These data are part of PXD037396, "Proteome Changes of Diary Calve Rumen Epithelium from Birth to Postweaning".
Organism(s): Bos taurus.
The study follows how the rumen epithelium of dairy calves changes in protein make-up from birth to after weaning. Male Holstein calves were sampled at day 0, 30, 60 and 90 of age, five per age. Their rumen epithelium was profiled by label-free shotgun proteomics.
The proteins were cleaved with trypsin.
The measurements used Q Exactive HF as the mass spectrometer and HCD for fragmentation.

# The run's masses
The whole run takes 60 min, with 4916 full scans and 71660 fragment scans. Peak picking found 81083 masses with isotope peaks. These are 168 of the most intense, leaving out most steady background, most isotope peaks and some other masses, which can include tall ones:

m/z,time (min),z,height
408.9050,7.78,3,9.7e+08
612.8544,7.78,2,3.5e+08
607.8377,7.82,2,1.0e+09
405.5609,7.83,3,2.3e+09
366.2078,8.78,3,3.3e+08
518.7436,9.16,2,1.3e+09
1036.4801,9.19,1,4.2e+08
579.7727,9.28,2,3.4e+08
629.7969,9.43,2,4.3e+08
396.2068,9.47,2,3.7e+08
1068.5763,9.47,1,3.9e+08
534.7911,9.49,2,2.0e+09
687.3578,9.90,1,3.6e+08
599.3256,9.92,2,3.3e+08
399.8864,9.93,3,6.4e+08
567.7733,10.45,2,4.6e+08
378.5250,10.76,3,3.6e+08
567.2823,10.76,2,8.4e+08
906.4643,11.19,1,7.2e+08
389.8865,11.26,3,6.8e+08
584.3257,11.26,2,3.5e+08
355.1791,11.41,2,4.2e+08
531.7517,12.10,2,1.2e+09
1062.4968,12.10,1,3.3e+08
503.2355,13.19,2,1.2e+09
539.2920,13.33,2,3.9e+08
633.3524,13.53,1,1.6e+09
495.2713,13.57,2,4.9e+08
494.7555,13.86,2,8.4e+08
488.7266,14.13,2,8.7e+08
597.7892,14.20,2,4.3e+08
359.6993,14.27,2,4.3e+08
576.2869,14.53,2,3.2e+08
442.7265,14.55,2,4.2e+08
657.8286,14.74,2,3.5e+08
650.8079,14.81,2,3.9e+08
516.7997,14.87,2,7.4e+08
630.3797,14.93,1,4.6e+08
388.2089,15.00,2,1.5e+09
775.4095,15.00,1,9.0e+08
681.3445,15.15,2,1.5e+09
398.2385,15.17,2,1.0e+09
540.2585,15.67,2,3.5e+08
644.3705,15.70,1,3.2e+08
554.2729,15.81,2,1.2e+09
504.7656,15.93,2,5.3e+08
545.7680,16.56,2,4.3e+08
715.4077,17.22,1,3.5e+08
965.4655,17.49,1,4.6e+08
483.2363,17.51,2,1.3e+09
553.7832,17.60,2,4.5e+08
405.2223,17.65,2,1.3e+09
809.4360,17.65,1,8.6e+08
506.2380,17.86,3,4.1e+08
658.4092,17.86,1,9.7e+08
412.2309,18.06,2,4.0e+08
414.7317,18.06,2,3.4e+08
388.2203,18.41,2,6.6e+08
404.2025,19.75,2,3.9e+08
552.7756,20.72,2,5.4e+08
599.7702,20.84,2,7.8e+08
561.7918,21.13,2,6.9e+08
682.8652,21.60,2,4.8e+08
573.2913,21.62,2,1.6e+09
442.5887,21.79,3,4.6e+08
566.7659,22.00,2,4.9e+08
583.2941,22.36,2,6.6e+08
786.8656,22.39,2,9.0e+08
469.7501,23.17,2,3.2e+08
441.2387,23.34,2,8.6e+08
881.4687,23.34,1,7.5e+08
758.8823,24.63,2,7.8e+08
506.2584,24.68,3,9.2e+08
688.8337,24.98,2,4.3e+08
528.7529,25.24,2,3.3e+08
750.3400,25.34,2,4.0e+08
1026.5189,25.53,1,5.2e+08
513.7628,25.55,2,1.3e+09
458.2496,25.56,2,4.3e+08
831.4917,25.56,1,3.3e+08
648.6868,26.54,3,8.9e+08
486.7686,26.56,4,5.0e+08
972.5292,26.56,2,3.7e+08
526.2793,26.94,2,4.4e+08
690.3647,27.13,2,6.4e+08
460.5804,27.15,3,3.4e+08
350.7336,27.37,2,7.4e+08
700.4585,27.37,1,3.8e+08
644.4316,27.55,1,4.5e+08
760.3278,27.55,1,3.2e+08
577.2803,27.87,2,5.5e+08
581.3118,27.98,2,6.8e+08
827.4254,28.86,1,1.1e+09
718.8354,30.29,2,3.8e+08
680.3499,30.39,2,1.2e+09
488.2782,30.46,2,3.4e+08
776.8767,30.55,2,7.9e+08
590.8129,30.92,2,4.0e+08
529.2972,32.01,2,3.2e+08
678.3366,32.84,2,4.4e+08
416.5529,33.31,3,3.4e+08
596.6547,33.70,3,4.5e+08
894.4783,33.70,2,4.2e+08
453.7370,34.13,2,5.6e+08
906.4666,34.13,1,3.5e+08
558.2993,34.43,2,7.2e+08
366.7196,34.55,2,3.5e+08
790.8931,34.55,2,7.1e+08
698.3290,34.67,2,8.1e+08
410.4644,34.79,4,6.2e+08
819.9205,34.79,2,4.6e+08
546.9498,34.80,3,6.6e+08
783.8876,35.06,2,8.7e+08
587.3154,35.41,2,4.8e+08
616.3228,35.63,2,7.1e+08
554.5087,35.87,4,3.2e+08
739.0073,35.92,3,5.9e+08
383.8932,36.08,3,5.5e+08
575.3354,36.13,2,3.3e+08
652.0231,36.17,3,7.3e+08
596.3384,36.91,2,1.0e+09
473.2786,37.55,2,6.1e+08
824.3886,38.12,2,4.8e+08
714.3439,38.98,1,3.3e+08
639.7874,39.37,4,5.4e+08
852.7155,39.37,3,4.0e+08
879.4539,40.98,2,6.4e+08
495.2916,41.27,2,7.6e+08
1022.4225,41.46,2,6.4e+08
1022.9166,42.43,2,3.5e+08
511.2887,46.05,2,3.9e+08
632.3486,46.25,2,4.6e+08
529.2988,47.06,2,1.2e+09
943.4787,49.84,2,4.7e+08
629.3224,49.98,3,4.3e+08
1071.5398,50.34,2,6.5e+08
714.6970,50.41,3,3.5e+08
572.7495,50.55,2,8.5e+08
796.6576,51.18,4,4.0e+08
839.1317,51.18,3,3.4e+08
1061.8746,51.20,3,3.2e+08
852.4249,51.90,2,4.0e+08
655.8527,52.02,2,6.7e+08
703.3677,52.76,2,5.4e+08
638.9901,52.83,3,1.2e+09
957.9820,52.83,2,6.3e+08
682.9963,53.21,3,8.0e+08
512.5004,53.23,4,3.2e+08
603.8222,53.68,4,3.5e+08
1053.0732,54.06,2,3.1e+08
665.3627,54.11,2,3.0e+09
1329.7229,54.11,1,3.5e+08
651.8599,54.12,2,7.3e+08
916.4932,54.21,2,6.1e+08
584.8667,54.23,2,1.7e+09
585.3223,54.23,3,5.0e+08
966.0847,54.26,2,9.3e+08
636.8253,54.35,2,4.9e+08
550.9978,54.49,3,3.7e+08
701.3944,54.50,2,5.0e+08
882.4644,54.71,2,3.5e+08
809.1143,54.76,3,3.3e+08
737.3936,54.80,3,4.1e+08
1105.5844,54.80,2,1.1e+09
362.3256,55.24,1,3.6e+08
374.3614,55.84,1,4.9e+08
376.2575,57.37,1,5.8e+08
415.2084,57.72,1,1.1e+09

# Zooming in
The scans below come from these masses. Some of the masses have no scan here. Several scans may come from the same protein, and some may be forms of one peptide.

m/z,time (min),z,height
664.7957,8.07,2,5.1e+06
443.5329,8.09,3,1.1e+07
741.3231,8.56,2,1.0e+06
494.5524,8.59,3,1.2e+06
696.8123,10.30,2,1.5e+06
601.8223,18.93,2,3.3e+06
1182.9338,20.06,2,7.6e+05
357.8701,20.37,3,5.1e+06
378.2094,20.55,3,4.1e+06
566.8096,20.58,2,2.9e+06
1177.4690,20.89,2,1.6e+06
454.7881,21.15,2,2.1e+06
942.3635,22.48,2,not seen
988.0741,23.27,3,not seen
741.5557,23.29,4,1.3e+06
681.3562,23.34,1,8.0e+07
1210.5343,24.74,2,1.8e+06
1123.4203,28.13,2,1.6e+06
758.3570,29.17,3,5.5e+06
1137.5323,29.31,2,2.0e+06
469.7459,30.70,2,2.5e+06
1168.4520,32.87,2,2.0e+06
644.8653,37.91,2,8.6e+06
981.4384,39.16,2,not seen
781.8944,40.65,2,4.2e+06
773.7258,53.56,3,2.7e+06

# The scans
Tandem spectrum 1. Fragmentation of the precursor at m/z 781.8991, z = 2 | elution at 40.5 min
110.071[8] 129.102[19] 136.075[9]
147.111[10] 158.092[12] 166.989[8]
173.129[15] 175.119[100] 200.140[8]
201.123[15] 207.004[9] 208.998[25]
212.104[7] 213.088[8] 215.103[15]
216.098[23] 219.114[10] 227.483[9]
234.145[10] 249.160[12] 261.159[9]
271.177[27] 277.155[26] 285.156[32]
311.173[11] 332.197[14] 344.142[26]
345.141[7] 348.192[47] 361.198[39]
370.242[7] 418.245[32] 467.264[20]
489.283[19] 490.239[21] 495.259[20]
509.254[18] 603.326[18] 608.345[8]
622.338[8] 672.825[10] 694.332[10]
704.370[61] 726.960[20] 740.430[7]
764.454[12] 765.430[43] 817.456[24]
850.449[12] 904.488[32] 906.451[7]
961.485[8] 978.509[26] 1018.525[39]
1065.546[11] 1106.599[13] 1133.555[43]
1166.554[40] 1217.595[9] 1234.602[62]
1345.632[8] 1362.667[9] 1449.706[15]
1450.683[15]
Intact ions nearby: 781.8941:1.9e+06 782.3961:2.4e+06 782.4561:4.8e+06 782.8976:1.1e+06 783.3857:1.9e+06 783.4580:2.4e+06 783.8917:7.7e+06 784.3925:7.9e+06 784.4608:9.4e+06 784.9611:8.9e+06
Ions assigned: y1-NH3 at 158.092, a2 at 173.129, y1 at 175.119, b2 at 201.123, SQ internal at 216.098, b3-H2O at 311.173, QTD internal at 345.141, y2 at 361.198, y3 at 490.239, y4 at 603.326, y11-H2O^2 at 672.825, y5 at 704.370, y6 at 817.456, y7 at 904.488, y8 at 1018.525, y9 at 1133.555, y10-NH3 at 1217.595, y10 at 1234.602, y11-NH3 at 1345.632, y11 at 1362.667, y12 at 1449.706
Putative peptide: ISQTDNSITLEWR, probability 99%
Source protein: Tenascin (TNC, A0A3Q1LLF1)

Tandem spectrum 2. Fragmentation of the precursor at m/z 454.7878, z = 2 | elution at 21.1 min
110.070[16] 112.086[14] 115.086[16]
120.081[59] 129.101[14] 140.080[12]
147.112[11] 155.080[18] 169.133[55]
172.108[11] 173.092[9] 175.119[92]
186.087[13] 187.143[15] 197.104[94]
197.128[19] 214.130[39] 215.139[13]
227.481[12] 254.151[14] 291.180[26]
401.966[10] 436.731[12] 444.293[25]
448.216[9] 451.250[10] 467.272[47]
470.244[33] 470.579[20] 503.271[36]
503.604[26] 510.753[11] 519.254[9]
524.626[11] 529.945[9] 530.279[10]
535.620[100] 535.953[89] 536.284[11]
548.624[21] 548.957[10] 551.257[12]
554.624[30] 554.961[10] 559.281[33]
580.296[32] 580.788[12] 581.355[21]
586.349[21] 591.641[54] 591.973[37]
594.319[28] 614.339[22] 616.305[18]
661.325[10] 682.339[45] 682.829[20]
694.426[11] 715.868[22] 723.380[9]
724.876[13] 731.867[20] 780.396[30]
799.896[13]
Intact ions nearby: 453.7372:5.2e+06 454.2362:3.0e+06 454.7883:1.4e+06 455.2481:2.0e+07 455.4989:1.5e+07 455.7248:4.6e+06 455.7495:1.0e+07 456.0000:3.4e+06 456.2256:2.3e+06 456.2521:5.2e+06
Ions assigned: imm(H) at 110.070, imm(R-NH3) at 112.086, y1 at 175.119, a2 at 187.143, b2-H2O at 197.128, b2 at 215.139, y5^2 at 291.180, y4 at 444.293, y5 at 581.355
Putative peptide: ITIHGVIR, probability 90%
Source protein: Tenascin (TNC, A0A3Q1LLF1)

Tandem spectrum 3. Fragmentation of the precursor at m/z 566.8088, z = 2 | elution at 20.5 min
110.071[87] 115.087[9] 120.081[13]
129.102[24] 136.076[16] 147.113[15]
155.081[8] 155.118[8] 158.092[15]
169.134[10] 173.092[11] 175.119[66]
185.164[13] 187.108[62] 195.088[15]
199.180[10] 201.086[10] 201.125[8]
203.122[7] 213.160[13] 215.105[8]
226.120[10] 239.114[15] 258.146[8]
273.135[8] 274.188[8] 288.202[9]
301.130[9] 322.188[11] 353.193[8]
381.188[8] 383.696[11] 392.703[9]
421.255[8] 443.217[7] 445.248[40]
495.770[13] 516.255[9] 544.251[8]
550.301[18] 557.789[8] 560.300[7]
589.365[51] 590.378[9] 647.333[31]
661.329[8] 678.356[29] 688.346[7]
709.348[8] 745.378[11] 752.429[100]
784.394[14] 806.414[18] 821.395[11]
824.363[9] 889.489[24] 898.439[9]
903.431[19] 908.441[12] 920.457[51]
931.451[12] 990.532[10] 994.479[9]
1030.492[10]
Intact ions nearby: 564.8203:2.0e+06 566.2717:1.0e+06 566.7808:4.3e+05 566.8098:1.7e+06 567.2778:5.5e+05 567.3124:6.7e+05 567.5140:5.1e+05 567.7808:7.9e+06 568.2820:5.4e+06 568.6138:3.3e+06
Ions assigned: imm(H) at 110.071, a2 at 115.087, imm(Y) at 136.076, AT-H2O internal at 155.081, y1-NH3 at 158.092, AT internal at 173.092, y1 at 175.119, SI internal at 201.125, b3-H2O at 226.120, TH internal at 239.114, HY-CO internal at 273.135, y2 at 288.202, HY internal at 301.130, a4 at 353.193, b4 at 381.188, y7^2 at 445.248, y8^2 at 495.770, a5 at 516.255, b5 at 544.251, y5 at 589.365, y6 at 752.429, y7 at 889.489, y8 at 990.532
Putative peptide: AATHYSITIR, probability 99%
Source protein: Tenascin (TNC, A0A3Q1LLF1)

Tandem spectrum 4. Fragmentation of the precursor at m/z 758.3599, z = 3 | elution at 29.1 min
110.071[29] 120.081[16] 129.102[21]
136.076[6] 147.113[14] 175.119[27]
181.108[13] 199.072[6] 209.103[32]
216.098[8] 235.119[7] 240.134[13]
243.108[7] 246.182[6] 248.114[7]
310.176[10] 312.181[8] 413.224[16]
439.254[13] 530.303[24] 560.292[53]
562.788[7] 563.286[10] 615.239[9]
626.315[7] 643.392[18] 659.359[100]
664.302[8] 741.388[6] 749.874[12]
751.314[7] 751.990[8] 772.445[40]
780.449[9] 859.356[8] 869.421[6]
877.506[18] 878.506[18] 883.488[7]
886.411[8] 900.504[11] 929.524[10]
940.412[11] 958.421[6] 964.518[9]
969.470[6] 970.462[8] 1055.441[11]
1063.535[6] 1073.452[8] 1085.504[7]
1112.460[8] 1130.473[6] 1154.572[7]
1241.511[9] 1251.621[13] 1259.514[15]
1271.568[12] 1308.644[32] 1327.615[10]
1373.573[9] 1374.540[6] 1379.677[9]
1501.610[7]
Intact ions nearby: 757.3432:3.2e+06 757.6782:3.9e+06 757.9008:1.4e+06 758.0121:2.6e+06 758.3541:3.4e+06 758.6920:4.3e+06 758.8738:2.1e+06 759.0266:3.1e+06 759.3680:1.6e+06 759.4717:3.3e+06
Ions assigned: imm(H) at 110.071, imm(F) at 120.081, y1 at 175.119, b2-H2O at 199.072, NQ internal at 243.108, y2 at 312.181, y3 at 413.224, y4 at 560.292, y5 at 659.359, y13-NH3^2 at 749.874, b13^2 at 751.314, y6 at 772.445, b7 at 859.356, y7 at 900.504, b8-H2O at 940.412, b8 at 958.421, b9-H2O at 1055.441, b9 at 1073.452, b10-H2O at 1112.460, b10 at 1130.473, b11-H2O at 1241.511, b11 at 1259.514, b13 at 1501.610
Putative peptide: ESFQEHTVDGENQIVFTHR, probability 99%
Source protein: Tenascin (TNC, A0A3Q1LLF1)
Apparently also in the isolation window: HAGPPFYVTDGEVK, 2+, precursor 758.87. Ions: y1 at 147.113, b2 at 209.103, y2 at 246.182, b10 at 1085.504, y10 at 1154.572, y11 at 1251.621, b12 at 1271.568, y12 at 1308.644, y13 at 1379.677

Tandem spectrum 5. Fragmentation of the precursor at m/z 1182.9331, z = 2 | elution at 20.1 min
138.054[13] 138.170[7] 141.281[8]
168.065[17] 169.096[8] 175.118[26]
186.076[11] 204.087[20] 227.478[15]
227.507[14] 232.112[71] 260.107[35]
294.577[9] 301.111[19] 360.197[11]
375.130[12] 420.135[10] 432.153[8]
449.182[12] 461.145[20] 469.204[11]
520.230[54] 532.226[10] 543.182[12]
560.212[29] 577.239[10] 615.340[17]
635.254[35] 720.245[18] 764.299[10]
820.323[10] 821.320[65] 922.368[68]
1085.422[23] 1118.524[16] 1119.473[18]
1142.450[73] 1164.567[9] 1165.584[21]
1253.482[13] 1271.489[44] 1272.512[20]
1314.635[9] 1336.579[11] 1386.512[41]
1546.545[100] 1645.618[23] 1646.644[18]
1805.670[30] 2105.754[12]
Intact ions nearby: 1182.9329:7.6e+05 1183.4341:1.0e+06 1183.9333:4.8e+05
Ions assigned: y1 at 175.118, a2 at 232.112, b2 at 260.107, N[Deamidated]GQ internal at 301.111, y3 at 360.197, b3 at 375.130, C[Carbamidomethyl]VC[Carbamidomethyl] internal at 420.135, b4 at 432.153, N[Deamidated]GQC[Carbamidomethyl] internal at 461.145, y4 at 520.230, b5-NH3 at 543.182, b5 at 560.212, y5 at 635.254, b6 at 720.245, y6 at 764.299, y7 at 821.320, y8 at 922.368, y9 at 1085.422, y10 at 1142.450, y11-H2O at 1253.482, y11 at 1271.489, y12 at 1386.512, y13 at 1546.545, y14 at 1645.618, y15 at 1805.670, y18 at 2105.754
Putative peptide: C[Carbamidomethyl]VN[Deamidated]GQC[Carbamidomethyl]VC[Carbamidomethyl]DEGYTGEDC[Carbamidomethyl]GQR, probability 99%
Source protein: Tenascin (TNC, A0A3Q1LLF1)

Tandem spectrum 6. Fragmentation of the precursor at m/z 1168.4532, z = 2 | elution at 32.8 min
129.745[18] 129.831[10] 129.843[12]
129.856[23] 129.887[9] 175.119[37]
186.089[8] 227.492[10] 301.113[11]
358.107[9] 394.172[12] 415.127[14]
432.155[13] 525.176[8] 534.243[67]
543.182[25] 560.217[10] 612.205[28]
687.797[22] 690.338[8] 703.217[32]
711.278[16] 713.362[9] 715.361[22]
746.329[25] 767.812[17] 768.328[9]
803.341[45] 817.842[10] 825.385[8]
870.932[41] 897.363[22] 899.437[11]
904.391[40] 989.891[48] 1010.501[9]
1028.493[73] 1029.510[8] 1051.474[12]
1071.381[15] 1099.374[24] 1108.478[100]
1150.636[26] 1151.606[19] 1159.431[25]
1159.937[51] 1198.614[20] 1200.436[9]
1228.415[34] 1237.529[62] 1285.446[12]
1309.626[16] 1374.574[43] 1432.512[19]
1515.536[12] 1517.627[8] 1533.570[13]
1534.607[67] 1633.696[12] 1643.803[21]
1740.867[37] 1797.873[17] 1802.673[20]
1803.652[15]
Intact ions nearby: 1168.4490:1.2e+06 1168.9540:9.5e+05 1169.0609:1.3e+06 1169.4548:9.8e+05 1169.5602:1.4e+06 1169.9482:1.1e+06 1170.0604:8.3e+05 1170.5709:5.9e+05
Ions assigned: y1 at 175.119, GQ internal at 186.089, DGQ internal at 301.113, b3 at 358.107, b4 at 415.127, b5-H2O at 525.176, y4 at 534.243, b5 at 543.182, y12^2 at 687.797, b6 at 703.217, y6 at 746.329, y13^2 at 767.812, y7 at 803.341, y15^2 at 897.363, y8 at 904.391, y17^2 at 989.891, y9 at 1051.474, a9 at 1071.381, b9 at 1099.374, y10 at 1108.478, precursor-H2O^2 at 1159.431, precursor-NH3^2 at 1159.937, b10 at 1228.415, y11 at 1237.529, b11 at 1285.446, y12 at 1374.574, b12 at 1432.512, b13-H2O at 1515.536, b13 at 1533.570, y13 at 1534.607, y14 at 1633.696, b16 at 1802.673
Putative peptide: C[Pyro-carbamidomethyl]VDGQC[Carbamidomethyl]VC[Carbamidomethyl]HEGFTGPDC[Carbamidomethyl]AQR, probability 70%; or none of these, probability 30%
Source protein: Tenascin (TNC, A0A3Q1LLF1), if the peptide is right

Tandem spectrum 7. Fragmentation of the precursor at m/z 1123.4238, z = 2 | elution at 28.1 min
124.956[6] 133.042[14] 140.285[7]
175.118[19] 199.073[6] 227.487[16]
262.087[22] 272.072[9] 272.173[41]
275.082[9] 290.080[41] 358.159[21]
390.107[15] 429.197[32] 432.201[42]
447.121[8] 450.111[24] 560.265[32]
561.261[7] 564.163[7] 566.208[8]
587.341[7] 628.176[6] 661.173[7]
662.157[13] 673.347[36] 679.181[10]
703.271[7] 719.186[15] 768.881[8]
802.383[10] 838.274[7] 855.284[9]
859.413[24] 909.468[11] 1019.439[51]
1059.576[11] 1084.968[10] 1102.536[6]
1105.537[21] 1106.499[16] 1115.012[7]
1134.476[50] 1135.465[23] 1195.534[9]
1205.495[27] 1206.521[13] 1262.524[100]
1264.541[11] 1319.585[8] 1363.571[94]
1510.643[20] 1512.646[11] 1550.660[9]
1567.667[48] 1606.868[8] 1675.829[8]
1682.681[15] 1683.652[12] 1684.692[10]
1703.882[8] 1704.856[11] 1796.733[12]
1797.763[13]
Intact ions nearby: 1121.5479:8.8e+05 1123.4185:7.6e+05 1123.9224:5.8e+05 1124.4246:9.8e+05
Ions assigned: a1 at 133.042, y1 at 175.118, a2 at 262.087, b2-H2O at 272.072, y2 at 272.173, C[Carbamidomethyl]N internal at 275.082, b2 at 290.080, C[Carbamidomethyl]ND internal at 390.107, y3 at 432.201, b3 at 450.111, y4 at 560.265, b4 at 564.163, b5-H2O at 661.173, b5-NH3 at 662.157, y5 at 673.347, b5 at 679.181, b6-NH3 at 719.186, y6 at 802.383, y7 at 859.413, y8 at 1019.439, y9 at 1134.476, y10 at 1205.495, y11 at 1262.524, y12 at 1363.571, y13 at 1510.643, y14 at 1567.667, y15 at 1682.681, y16 at 1796.733
Putative peptide: C[Carbamidomethyl]EC[Carbamidomethyl]NDGFTGADC[Carbamidomethyl]GELQC[Carbamidomethyl]PR, probability 99%
Source protein: Tenascin (TNC, A0A3Q1LLF1)

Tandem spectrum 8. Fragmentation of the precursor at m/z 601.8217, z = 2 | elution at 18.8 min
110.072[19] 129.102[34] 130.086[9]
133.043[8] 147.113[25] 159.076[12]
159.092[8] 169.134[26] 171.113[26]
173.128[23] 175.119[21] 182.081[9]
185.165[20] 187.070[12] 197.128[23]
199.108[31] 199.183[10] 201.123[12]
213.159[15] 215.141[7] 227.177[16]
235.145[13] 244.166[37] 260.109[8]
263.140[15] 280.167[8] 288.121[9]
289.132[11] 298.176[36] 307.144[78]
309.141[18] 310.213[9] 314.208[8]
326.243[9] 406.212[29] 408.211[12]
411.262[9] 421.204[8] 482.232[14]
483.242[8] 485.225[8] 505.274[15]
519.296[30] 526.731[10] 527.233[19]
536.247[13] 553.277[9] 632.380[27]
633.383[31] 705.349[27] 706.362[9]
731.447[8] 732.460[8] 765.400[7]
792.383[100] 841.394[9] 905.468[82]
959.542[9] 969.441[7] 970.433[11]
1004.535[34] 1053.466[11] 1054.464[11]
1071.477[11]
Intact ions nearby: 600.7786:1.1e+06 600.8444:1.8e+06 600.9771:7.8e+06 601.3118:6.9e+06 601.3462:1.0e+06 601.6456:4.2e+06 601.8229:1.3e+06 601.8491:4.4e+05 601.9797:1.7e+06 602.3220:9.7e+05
Ions assigned: a2 at 171.113, y1 at 175.119, b2 at 199.108, b3-H2O at 280.167, SAE internal at 288.121, b3 at 298.176, PVL internal at 310.213, b4 at 411.262, y5 at 505.274, y7 at 705.349, y8 at 792.383, y9 at 905.468, y10 at 1004.535
Putative peptide: TPVLSAEASTAR, probability 99%
Source protein: Tenascin (TNC, A0A3Q1LLF1)
Apparently also in the isolation window: KSEHATEGETVILVC[Carbamidomethyl]K, 3+, precursor 600.98. Ions: y1 at 147.113, y2 at 307.144, y3 at 406.212, b4 at 482.232, y4 at 519.296, b5 at 553.277, y5 at 632.380, y6 at 731.447

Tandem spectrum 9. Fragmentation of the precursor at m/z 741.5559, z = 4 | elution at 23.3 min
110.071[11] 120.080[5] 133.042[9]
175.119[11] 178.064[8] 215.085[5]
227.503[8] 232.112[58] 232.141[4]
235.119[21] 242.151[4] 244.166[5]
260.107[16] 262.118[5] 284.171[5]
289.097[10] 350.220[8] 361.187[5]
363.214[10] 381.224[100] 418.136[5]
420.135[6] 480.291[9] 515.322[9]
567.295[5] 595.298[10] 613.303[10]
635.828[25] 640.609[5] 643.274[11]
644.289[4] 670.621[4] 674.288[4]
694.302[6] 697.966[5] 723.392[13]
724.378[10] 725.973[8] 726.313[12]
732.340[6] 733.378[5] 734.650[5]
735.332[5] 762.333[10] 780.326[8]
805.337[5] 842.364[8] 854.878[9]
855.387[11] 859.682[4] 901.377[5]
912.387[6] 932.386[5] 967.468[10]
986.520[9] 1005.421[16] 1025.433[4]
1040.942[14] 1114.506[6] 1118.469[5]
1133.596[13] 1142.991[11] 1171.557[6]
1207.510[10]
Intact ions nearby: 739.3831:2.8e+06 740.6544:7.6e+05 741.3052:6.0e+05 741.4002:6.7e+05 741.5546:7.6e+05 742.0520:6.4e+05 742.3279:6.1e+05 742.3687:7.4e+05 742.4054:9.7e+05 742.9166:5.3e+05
Ions assigned: imm(H) at 110.071, imm(F) at 120.080, a1 at 133.042, y1 at 175.119, a2 at 232.112, y2 at 232.141, b2 at 260.107, C[Carbamidomethyl]QE internal at 418.136, b3 at 420.135, y5 at 643.274, y16^3 at 670.621, y17^3 at 694.302, y19^3 at 762.333, y6 at 780.326, y20^3 at 805.337, y13^2 at 854.878, y13^2 13C at 855.387, y22^3 at 901.377, y14^2 at 912.387, y16^2 at 1005.421, y17^2 at 1040.942, y19^2 at 1142.991, y20^2 at 1207.510
Putative peptide: C[Carbamidomethyl]VC[Carbamidomethyl]QEGFAGEDC[Carbamidomethyl]REPLC[Carbamidomethyl]LHNC[Carbamidomethyl]HGR as its M+2 isotope, probability 90%; or C[Carbamidomethyl]VC[Carbamidomethyl]Q[Deamidated]EGFAGEDC[Carbamidomethyl]REPLC[Carbamidomethyl]LHNC[Carbamidomethyl]HGR as its M+1 isotope, probability 5%
Deamidation and a 13C precursor both add about 1 Da.
Source protein: Tenascin (TNC, A0A3Q1LLF1)

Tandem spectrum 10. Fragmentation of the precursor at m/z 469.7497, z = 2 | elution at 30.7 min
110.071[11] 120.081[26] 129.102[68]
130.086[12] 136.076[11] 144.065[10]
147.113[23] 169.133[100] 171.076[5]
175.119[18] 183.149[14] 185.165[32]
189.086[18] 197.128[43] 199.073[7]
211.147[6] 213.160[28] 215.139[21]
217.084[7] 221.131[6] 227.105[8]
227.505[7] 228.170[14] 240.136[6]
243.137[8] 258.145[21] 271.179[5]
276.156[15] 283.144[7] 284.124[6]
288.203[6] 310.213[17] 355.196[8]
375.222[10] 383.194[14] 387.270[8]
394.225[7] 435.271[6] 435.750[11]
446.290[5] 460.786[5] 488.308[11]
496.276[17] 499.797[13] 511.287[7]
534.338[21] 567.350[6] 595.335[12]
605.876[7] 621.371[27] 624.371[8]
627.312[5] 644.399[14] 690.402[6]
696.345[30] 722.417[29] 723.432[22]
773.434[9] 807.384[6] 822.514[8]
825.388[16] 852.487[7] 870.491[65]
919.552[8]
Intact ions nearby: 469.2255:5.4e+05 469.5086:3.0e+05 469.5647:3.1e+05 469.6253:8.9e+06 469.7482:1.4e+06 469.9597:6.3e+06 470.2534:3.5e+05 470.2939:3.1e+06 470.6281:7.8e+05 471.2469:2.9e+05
Ions assigned: imm(F) at 120.081, y1 at 175.119, a2 at 189.086, b2-H2O at 199.073, b2 at 217.084, y2-NH3 at 271.179, y2 at 288.203, y3 at 387.270, y4 at 534.338, y5 at 621.371, y6 at 722.417
Putative peptide: DTTSFVLR, probability 99%
Source protein: Tenascin (TNC, A0A3Q1LLF1)

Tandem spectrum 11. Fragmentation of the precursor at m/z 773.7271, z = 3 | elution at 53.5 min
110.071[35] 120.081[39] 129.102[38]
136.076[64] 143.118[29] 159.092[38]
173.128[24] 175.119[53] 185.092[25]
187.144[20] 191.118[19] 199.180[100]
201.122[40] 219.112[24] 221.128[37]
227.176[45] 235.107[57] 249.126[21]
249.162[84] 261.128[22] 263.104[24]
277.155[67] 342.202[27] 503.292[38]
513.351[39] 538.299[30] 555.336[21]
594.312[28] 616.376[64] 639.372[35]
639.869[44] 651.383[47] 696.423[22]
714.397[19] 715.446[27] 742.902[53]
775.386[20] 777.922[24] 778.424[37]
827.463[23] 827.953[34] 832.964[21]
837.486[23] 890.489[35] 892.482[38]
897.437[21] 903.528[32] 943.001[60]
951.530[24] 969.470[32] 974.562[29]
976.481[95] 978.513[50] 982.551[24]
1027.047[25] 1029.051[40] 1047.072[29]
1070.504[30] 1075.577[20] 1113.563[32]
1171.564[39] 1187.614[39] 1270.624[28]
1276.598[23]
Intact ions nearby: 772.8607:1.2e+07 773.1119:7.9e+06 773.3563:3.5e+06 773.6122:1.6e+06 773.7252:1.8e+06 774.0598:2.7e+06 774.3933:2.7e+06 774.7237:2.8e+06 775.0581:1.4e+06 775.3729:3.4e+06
Ions assigned: no assignments
Putative peptide: no reliable match

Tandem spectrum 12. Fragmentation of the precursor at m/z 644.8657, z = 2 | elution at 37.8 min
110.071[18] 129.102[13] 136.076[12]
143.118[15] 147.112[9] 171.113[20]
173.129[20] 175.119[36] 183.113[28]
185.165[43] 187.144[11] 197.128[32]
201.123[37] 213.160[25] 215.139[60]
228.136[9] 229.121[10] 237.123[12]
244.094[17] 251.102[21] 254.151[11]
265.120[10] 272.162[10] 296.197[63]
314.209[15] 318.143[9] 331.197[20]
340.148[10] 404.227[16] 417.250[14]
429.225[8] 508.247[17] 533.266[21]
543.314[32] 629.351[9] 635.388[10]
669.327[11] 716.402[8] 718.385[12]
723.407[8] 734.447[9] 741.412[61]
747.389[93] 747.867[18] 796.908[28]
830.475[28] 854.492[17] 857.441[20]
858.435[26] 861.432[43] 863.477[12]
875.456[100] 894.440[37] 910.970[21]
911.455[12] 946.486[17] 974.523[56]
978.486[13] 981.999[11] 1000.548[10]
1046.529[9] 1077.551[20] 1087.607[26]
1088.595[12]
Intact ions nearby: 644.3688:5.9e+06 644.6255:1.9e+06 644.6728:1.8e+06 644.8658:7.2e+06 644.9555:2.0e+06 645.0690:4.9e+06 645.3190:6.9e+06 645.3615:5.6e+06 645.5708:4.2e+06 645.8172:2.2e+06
Ions assigned: y1-H2O at 129.102, imm(Y) at 136.076, a2 at 143.118, y1 at 147.112, b2 at 171.113, b3-H2O at 254.151, b3 at 272.162, y5 at 543.314, y7-H2O at 723.407, y7 at 741.412, y8 at 854.492
Putative peptide: VATYLPTPEGLK, probability 90%
Source protein: Tenascin (TNC, A0A3Q1LLF1)

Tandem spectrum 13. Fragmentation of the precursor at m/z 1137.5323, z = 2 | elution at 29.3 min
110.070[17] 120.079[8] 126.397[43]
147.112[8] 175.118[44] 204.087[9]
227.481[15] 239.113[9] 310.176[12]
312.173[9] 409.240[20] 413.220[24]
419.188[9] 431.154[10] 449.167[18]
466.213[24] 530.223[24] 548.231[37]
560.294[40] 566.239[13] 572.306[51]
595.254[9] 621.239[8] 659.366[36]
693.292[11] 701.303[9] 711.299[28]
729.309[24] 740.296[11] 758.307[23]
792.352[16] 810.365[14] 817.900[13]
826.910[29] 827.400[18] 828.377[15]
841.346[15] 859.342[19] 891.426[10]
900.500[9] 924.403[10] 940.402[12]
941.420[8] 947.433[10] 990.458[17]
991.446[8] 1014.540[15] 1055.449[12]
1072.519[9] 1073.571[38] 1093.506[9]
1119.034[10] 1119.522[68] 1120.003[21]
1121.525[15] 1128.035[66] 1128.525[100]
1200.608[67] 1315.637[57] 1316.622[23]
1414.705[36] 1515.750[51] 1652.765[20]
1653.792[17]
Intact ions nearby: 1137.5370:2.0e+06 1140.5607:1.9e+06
Ions assigned: imm(H) at 110.070, imm(F) at 120.079, y1 at 175.118, HT internal at 239.113, y2 at 312.173, y3 at 413.220, y4 at 560.294, y9^2 at 572.306, y5 at 659.366, b6-H2O at 740.296, b6 at 758.307, y14-H2O^2 at 817.900, y14^2 at 826.910, b7-H2O at 841.346, b7 at 859.342, y15^2 at 891.426, y7 at 900.500, b8-H2O at 940.402, y8 at 1014.540, b9-H2O at 1055.449, y18^2 at 1072.519, precursor-H2O^2 at 1128.035, precursor-NH3^2 at 1128.525, y10 at 1200.608, y11 at 1315.637, y12 at 1414.705, y13 at 1515.750
Putative peptide: ESFQEHTVDGENQIVFTHR as its M+1 isotope, probability 99%
Source protein: Tenascin (TNC, A0A3Q1LLF1)

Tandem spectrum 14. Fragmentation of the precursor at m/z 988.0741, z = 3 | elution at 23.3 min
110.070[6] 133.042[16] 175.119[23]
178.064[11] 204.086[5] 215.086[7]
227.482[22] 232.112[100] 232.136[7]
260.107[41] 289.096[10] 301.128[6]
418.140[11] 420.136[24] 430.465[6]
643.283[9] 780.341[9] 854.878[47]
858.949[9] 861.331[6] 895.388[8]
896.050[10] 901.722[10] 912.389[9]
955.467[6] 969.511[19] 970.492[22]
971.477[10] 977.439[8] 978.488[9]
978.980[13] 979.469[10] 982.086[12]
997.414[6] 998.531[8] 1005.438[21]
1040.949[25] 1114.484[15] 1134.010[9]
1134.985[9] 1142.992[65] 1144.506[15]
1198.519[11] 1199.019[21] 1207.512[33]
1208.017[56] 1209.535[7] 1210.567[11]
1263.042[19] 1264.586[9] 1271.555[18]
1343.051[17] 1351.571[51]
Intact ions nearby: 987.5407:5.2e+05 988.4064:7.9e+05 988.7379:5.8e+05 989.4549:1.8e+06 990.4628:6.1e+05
Ions assigned: imm(H) at 110.070, a1 at 133.042, y1 at 175.119, a2 at 232.112, y2 at 232.136, b2 at 260.107, C[Carbamidomethyl]Q internal at 289.096, C[Carbamidomethyl]QE internal at 418.140, b3 at 420.136, y5 at 643.283, y6 at 780.341, y13^2 at 854.878, y14^2 at 912.389, y16^2 at 1005.438, y17^2 at 1040.949, y18^2 at 1114.484, y19^2 at 1142.992, y20-H2O^2 at 1198.519, y20-NH3^2 at 1199.019, y20^2 at 1207.512, y20^2 13C at 1208.017, y21-NH3^2 at 1263.042, y21^2 at 1271.555, y22-NH3^2 at 1343.051, y22^2 at 1351.571
Putative peptide: C[Carbamidomethyl]VC[Carbamidomethyl]QEGFAGEDC[Carbamidomethyl]REPLC[Carbamidomethyl]LHNC[Carbamidomethyl]HGR as its M+1 isotope, probability 99%
Source protein: Tenascin (TNC, A0A3Q1LLF1)

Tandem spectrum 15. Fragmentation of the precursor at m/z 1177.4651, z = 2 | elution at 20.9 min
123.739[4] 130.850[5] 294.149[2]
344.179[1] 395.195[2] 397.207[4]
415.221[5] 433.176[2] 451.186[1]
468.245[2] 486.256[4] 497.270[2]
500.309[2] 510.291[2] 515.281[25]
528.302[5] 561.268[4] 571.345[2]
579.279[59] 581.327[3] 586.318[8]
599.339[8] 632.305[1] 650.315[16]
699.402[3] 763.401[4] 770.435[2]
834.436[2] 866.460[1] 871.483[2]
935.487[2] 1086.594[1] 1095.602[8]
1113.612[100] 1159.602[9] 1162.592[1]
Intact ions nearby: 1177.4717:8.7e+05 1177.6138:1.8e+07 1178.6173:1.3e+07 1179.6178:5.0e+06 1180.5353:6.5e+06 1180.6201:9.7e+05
Ions assigned: no assignments
Putative peptide: unassigned

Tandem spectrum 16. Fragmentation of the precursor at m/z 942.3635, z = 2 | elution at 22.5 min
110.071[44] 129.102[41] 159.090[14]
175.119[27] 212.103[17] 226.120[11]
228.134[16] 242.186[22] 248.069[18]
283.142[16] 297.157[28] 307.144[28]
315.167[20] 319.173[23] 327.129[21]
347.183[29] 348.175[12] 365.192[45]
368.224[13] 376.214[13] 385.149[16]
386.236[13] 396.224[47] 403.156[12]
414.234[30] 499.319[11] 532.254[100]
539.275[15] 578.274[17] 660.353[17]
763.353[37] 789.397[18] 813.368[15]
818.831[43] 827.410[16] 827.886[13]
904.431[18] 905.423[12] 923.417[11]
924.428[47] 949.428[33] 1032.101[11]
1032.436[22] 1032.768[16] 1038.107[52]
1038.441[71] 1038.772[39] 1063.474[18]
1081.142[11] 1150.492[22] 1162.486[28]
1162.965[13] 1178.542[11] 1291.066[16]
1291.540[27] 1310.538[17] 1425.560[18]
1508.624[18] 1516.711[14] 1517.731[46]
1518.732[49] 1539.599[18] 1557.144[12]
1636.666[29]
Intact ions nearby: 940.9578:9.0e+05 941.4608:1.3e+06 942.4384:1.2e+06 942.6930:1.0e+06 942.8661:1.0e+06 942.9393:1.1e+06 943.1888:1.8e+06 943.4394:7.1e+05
Ions assigned: imm(W) at 159.090, y1 at 175.119, b2 at 248.069, y3 at 319.173, PND internal at 327.129, y5 at 578.274, y7 at 763.353, y14^2 at 818.831, y8 at 949.428, y9 at 1063.474, y10 at 1150.492, y11 at 1310.538, y12 at 1425.560, y13 at 1539.599, y14 at 1636.666
Putative peptide: SC[Carbamidomethyl]PNDC[Carbamidomethyl]SNWGQC[Carbamidomethyl]VSGR, probability 99%
Source protein: Tenascin (TNC, A0A3Q1LLF1)

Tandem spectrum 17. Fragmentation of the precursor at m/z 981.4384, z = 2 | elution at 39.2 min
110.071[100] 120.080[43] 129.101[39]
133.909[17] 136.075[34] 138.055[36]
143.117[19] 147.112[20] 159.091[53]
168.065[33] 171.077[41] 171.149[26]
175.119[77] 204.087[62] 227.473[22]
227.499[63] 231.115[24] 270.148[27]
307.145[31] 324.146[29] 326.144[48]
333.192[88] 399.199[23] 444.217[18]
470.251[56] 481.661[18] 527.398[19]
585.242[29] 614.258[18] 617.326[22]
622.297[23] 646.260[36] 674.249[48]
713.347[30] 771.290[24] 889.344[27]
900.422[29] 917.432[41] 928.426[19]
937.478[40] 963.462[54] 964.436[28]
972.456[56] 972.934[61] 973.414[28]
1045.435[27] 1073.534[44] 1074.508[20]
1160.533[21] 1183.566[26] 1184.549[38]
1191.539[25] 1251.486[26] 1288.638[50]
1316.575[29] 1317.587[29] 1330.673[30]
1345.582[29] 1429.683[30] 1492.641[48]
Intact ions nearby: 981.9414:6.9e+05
Ions assigned: imm(H) at 110.071, imm(F) at 120.080, y1-H2O at 129.101, imm(Y) at 136.075, y1 at 147.112, imm(W) at 159.091, HW internal at 324.146, y2 at 333.192, QGVN internal at 399.199, y3 at 470.251, y4 at 617.326, a6 at 646.260, b6 at 674.249, y11^2 at 713.347, b8 at 889.344, y6-NH3 at 900.422, y6 at 917.432, precursor-NH3^2 at 972.934, b10 at 1045.435, y8 at 1073.534, y9-NH3 at 1184.549, y10 at 1288.638, b12 at 1345.582, b13 at 1492.641
Putative peptide: YGDNSHSQGVNWFHWK, probability 99%
Source protein: Tenascin (TNC, A0A3Q1LLF1)

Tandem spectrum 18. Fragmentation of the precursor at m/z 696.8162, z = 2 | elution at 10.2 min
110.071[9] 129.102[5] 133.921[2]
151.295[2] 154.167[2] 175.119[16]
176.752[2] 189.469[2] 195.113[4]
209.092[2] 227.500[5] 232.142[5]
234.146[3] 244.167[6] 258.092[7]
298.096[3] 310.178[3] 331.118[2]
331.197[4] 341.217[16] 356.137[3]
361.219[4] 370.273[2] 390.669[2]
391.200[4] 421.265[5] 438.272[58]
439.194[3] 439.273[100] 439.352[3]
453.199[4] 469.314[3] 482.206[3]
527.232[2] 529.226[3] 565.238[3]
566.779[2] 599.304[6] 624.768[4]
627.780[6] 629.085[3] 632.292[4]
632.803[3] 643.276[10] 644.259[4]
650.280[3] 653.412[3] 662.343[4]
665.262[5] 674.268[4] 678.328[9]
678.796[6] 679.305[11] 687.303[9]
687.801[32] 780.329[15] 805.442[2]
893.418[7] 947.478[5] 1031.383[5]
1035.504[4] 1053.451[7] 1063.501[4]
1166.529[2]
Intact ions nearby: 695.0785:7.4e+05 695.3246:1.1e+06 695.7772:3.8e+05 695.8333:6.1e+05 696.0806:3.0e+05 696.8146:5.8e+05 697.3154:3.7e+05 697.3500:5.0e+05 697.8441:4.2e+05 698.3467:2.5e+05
Ions assigned: imm(H) at 110.071, y1 at 175.119, b2-H2O at 209.092, y2 at 232.142, y6^2 at 390.669, b4-H2O at 482.206, y8^2 at 527.232, y4 at 529.226, y10^2 at 632.292, y5 at 643.276, precursor-H2O^2 at 687.801, y6 at 780.329, y7 at 893.418, y8 at 1053.451, y9 at 1166.529
Putative peptide: EPLC[Carbamidomethyl]LHNC[Carbamidomethyl]HGR, probability 99%
Source protein: Tenascin (TNC, A0A3Q1LLF1)

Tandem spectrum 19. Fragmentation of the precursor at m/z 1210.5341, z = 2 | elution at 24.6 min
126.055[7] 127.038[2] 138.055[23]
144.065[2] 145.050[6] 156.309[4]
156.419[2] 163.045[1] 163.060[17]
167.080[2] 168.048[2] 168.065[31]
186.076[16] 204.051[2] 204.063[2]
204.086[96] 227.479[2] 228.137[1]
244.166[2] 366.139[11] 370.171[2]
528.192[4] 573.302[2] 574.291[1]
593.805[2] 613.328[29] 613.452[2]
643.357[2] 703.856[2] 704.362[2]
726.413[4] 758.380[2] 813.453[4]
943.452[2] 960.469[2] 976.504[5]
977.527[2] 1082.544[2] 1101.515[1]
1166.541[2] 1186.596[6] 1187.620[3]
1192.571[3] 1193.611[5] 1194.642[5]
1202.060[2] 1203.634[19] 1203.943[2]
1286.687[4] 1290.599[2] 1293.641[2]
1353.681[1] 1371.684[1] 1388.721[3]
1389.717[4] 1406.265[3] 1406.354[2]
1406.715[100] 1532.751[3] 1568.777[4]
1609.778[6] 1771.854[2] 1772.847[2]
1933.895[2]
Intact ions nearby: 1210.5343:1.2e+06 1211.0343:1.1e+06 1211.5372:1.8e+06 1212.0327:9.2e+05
Ions assigned: HexNAc fragment at 138.055, HexNAc fragment at 144.065, HexNAc-2H2O at 168.065, HexNAc-H2O at 186.076, HexNAc at 204.086, b2 at 228.137, y2 at 244.166, HexHexNAc at 366.139, PSGQ internal at 370.171, Hex2HexNAc at 528.192, b5-H2O at 573.302, b5-NH3 at 574.291, y6 at 613.328, Y1^2 at 703.856, Y1^2 13C at 704.362, y7 at 726.413, b7-NH3 at 758.380, y8 at 813.453, b9-NH3 at 943.452, b9 at 960.469, y9 at 976.504, Y0 at 1203.634, Y1 at 1406.715, Y2 at 1609.778, Y3 at 1771.854, Y3 13C at 1772.847, Y4 at 1933.895
Putative peptide: LN[Glycan:HexNAc2Hex5]YSLPSGQPK, probability 90%
Source protein: Tenascin (TNC, A0A3Q1LLF1)

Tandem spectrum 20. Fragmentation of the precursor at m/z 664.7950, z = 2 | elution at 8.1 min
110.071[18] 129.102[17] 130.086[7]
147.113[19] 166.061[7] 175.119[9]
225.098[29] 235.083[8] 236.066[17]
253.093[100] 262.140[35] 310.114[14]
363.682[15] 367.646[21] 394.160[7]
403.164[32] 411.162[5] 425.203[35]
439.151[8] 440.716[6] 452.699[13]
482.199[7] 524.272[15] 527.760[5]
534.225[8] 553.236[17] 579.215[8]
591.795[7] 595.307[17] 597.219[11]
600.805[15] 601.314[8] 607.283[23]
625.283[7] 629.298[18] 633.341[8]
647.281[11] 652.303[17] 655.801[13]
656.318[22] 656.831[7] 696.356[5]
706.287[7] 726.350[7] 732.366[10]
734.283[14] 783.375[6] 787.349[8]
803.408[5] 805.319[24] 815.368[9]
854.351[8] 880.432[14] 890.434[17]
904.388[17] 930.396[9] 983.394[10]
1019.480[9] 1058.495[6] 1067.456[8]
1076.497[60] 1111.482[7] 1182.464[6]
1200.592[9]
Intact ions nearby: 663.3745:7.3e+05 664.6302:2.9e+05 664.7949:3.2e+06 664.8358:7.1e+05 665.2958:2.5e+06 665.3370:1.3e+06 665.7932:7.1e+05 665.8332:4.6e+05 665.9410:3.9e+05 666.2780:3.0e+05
Ions assigned: imm(H) at 110.071, y1-H2O at 129.102, y1-NH3 at 130.086, y1 at 147.113, a2 at 225.098, b2-H2O at 235.083, b2 at 253.093, y2 at 262.140, b3 at 310.114, b7^2 at 367.646, b8-H2O^2 at 394.160, b8^2 at 403.164, a4 at 411.162, y3 at 425.203, b4 at 439.151, b9^2 at 452.699, y4 at 524.272, b10^2 at 534.225, b6-H2O at 579.215, y5 at 595.307, b6 at 597.219, y11^2 at 607.283, a7 at 706.287, y6 at 732.366, b7 at 734.283, y7 at 803.408, b8 at 805.319, y8 at 890.434, b9 at 904.388, y9 at 1019.480, y10-H2O at 1058.495, b10 at 1067.456, y10 at 1076.497, b11 at 1182.464
Putative peptide: DHGESAHAVYDK, probability 99%
Source protein: Tenascin (TNC, A0A3Q1LLF1)

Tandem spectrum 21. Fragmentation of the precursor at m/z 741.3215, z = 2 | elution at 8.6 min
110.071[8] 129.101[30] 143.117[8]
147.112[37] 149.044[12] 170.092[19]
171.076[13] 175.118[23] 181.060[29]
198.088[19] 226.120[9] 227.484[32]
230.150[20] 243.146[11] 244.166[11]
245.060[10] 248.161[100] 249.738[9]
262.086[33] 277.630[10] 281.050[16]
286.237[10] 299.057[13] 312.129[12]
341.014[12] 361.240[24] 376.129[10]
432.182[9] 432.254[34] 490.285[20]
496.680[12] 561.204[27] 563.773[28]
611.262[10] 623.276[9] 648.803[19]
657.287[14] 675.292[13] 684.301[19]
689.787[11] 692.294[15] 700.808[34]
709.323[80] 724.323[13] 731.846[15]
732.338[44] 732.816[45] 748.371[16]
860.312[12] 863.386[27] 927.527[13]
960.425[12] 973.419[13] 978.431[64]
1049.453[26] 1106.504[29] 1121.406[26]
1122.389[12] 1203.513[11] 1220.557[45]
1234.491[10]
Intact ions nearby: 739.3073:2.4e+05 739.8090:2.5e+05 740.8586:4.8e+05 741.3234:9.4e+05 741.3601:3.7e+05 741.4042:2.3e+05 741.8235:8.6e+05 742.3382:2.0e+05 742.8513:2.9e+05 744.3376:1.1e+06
Ions assigned: y1-H2O at 129.101, y1 at 147.112, b2-CH4SO at 198.088, y2-H2O at 230.150, NK internal at 243.146, b2-NH3 at 245.060, y2 at 248.161, b2 at 262.086, b3-CH4SO at 312.129, y3 at 361.240, b3 at 376.129, y4 at 490.285, b8^2 at 496.680, b9^2 at 561.204, y11-H2O^2 at 675.292, y11^2 at 684.301, precursor-CH4SO^2 at 709.323, precursor-NH3^2 at 732.816, y6 at 748.371, y7 at 863.386, y8-H2O at 960.425, y8 at 978.431, y9 at 1106.504, b9 at 1121.406, y10 at 1220.557, b10 at 1234.491
Putative peptide: NM[Oxidation]NKDDEEEITK, probability 99%
Source protein: Tenascin (TNC, A0A3Q1LLF1)

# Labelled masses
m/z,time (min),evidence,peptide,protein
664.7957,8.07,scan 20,DHGESAHAVYDK,TNC
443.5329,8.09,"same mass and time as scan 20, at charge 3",DHGESAHAVYDK,TNC
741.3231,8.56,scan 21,NM[Oxidation]NKDDEEEITK,TNC
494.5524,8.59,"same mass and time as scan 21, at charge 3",NM[Oxidation]NKDDEEEITK,TNC
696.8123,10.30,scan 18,EPLC[Carbamidomethyl]LHNC[Carbamidomethyl]HGR,TNC
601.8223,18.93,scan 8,TPVLSAEASTAR,TNC
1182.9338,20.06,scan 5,C[Carbamidomethyl]VN[Deamidated]GQC[Carbamidomethyl]VC[Carbamidomethyl]DEGYTGEDC[Carbamidomethyl]GQR,TNC
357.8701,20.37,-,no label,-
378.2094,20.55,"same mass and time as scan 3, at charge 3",AATHYSITIR,TNC
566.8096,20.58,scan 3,AATHYSITIR,TNC
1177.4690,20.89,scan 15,no label,-
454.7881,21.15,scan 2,ITIHGVIR,TNC
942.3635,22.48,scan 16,SC[Carbamidomethyl]PNDC[Carbamidomethyl]SNWGQC[Carbamidomethyl]VSGR,TNC
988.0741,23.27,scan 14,C[Carbamidomethyl]VC[Carbamidomethyl]QEGFAGEDC[Carbamidomethyl]REPLC[Carbamidomethyl]LHNC[Carbamidomethyl]HGR as its M+1 isotope,TNC
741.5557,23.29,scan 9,C[Carbamidomethyl]VC[Carbamidomethyl]QEGFAGEDC[Carbamidomethyl]REPLC[Carbamidomethyl]LHNC[Carbamidomethyl]HGR as its M+2 isotope,TNC
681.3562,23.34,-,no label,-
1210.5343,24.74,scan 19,LN[Glycan:HexNAc2Hex5]YSLPSGQPK,TNC
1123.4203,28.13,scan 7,C[Carbamidomethyl]EC[Carbamidomethyl]NDGFTGADC[Carbamidomethyl]GELQC[Carbamidomethyl]PR,TNC
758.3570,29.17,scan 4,ESFQEHTVDGENQIVFTHR,TNC
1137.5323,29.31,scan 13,ESFQEHTVDGENQIVFTHR as its M+1 isotope,TNC
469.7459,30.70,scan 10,DTTSFVLR,TNC
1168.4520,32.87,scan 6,C[Pyro-carbamidomethyl]VDGQC[Carbamidomethyl]VC[Carbamidomethyl]HEGFTGPDC[Carbamidomethyl]AQR (uncertain),"TNC, if the peptide is right"
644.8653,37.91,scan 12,VATYLPTPEGLK,TNC
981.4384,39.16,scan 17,YGDNSHSQGVNWFHWK,TNC
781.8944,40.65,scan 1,ISQTDNSITLEWR,TNC
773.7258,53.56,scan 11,no label,-

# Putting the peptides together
- Scans 1, 2, 3, 4, 5, 7, 8, 9, 10, 12, 13, 14, 16, 17, 18, 19, 20 and 21: 16 peptides of Tenascin (TNC, A0A3Q1LLF1). These scans cover residues 85-103, 268-291, 392-410, 418-437, 593-608, 708-719, 748-759, 902-914, 1017-1027, 1034-1041, 1227-1236, 1415-1422, 1426-1437, 1987-1998 and 2067-2082 of its 2110 residues. Scan 6 may belong here too.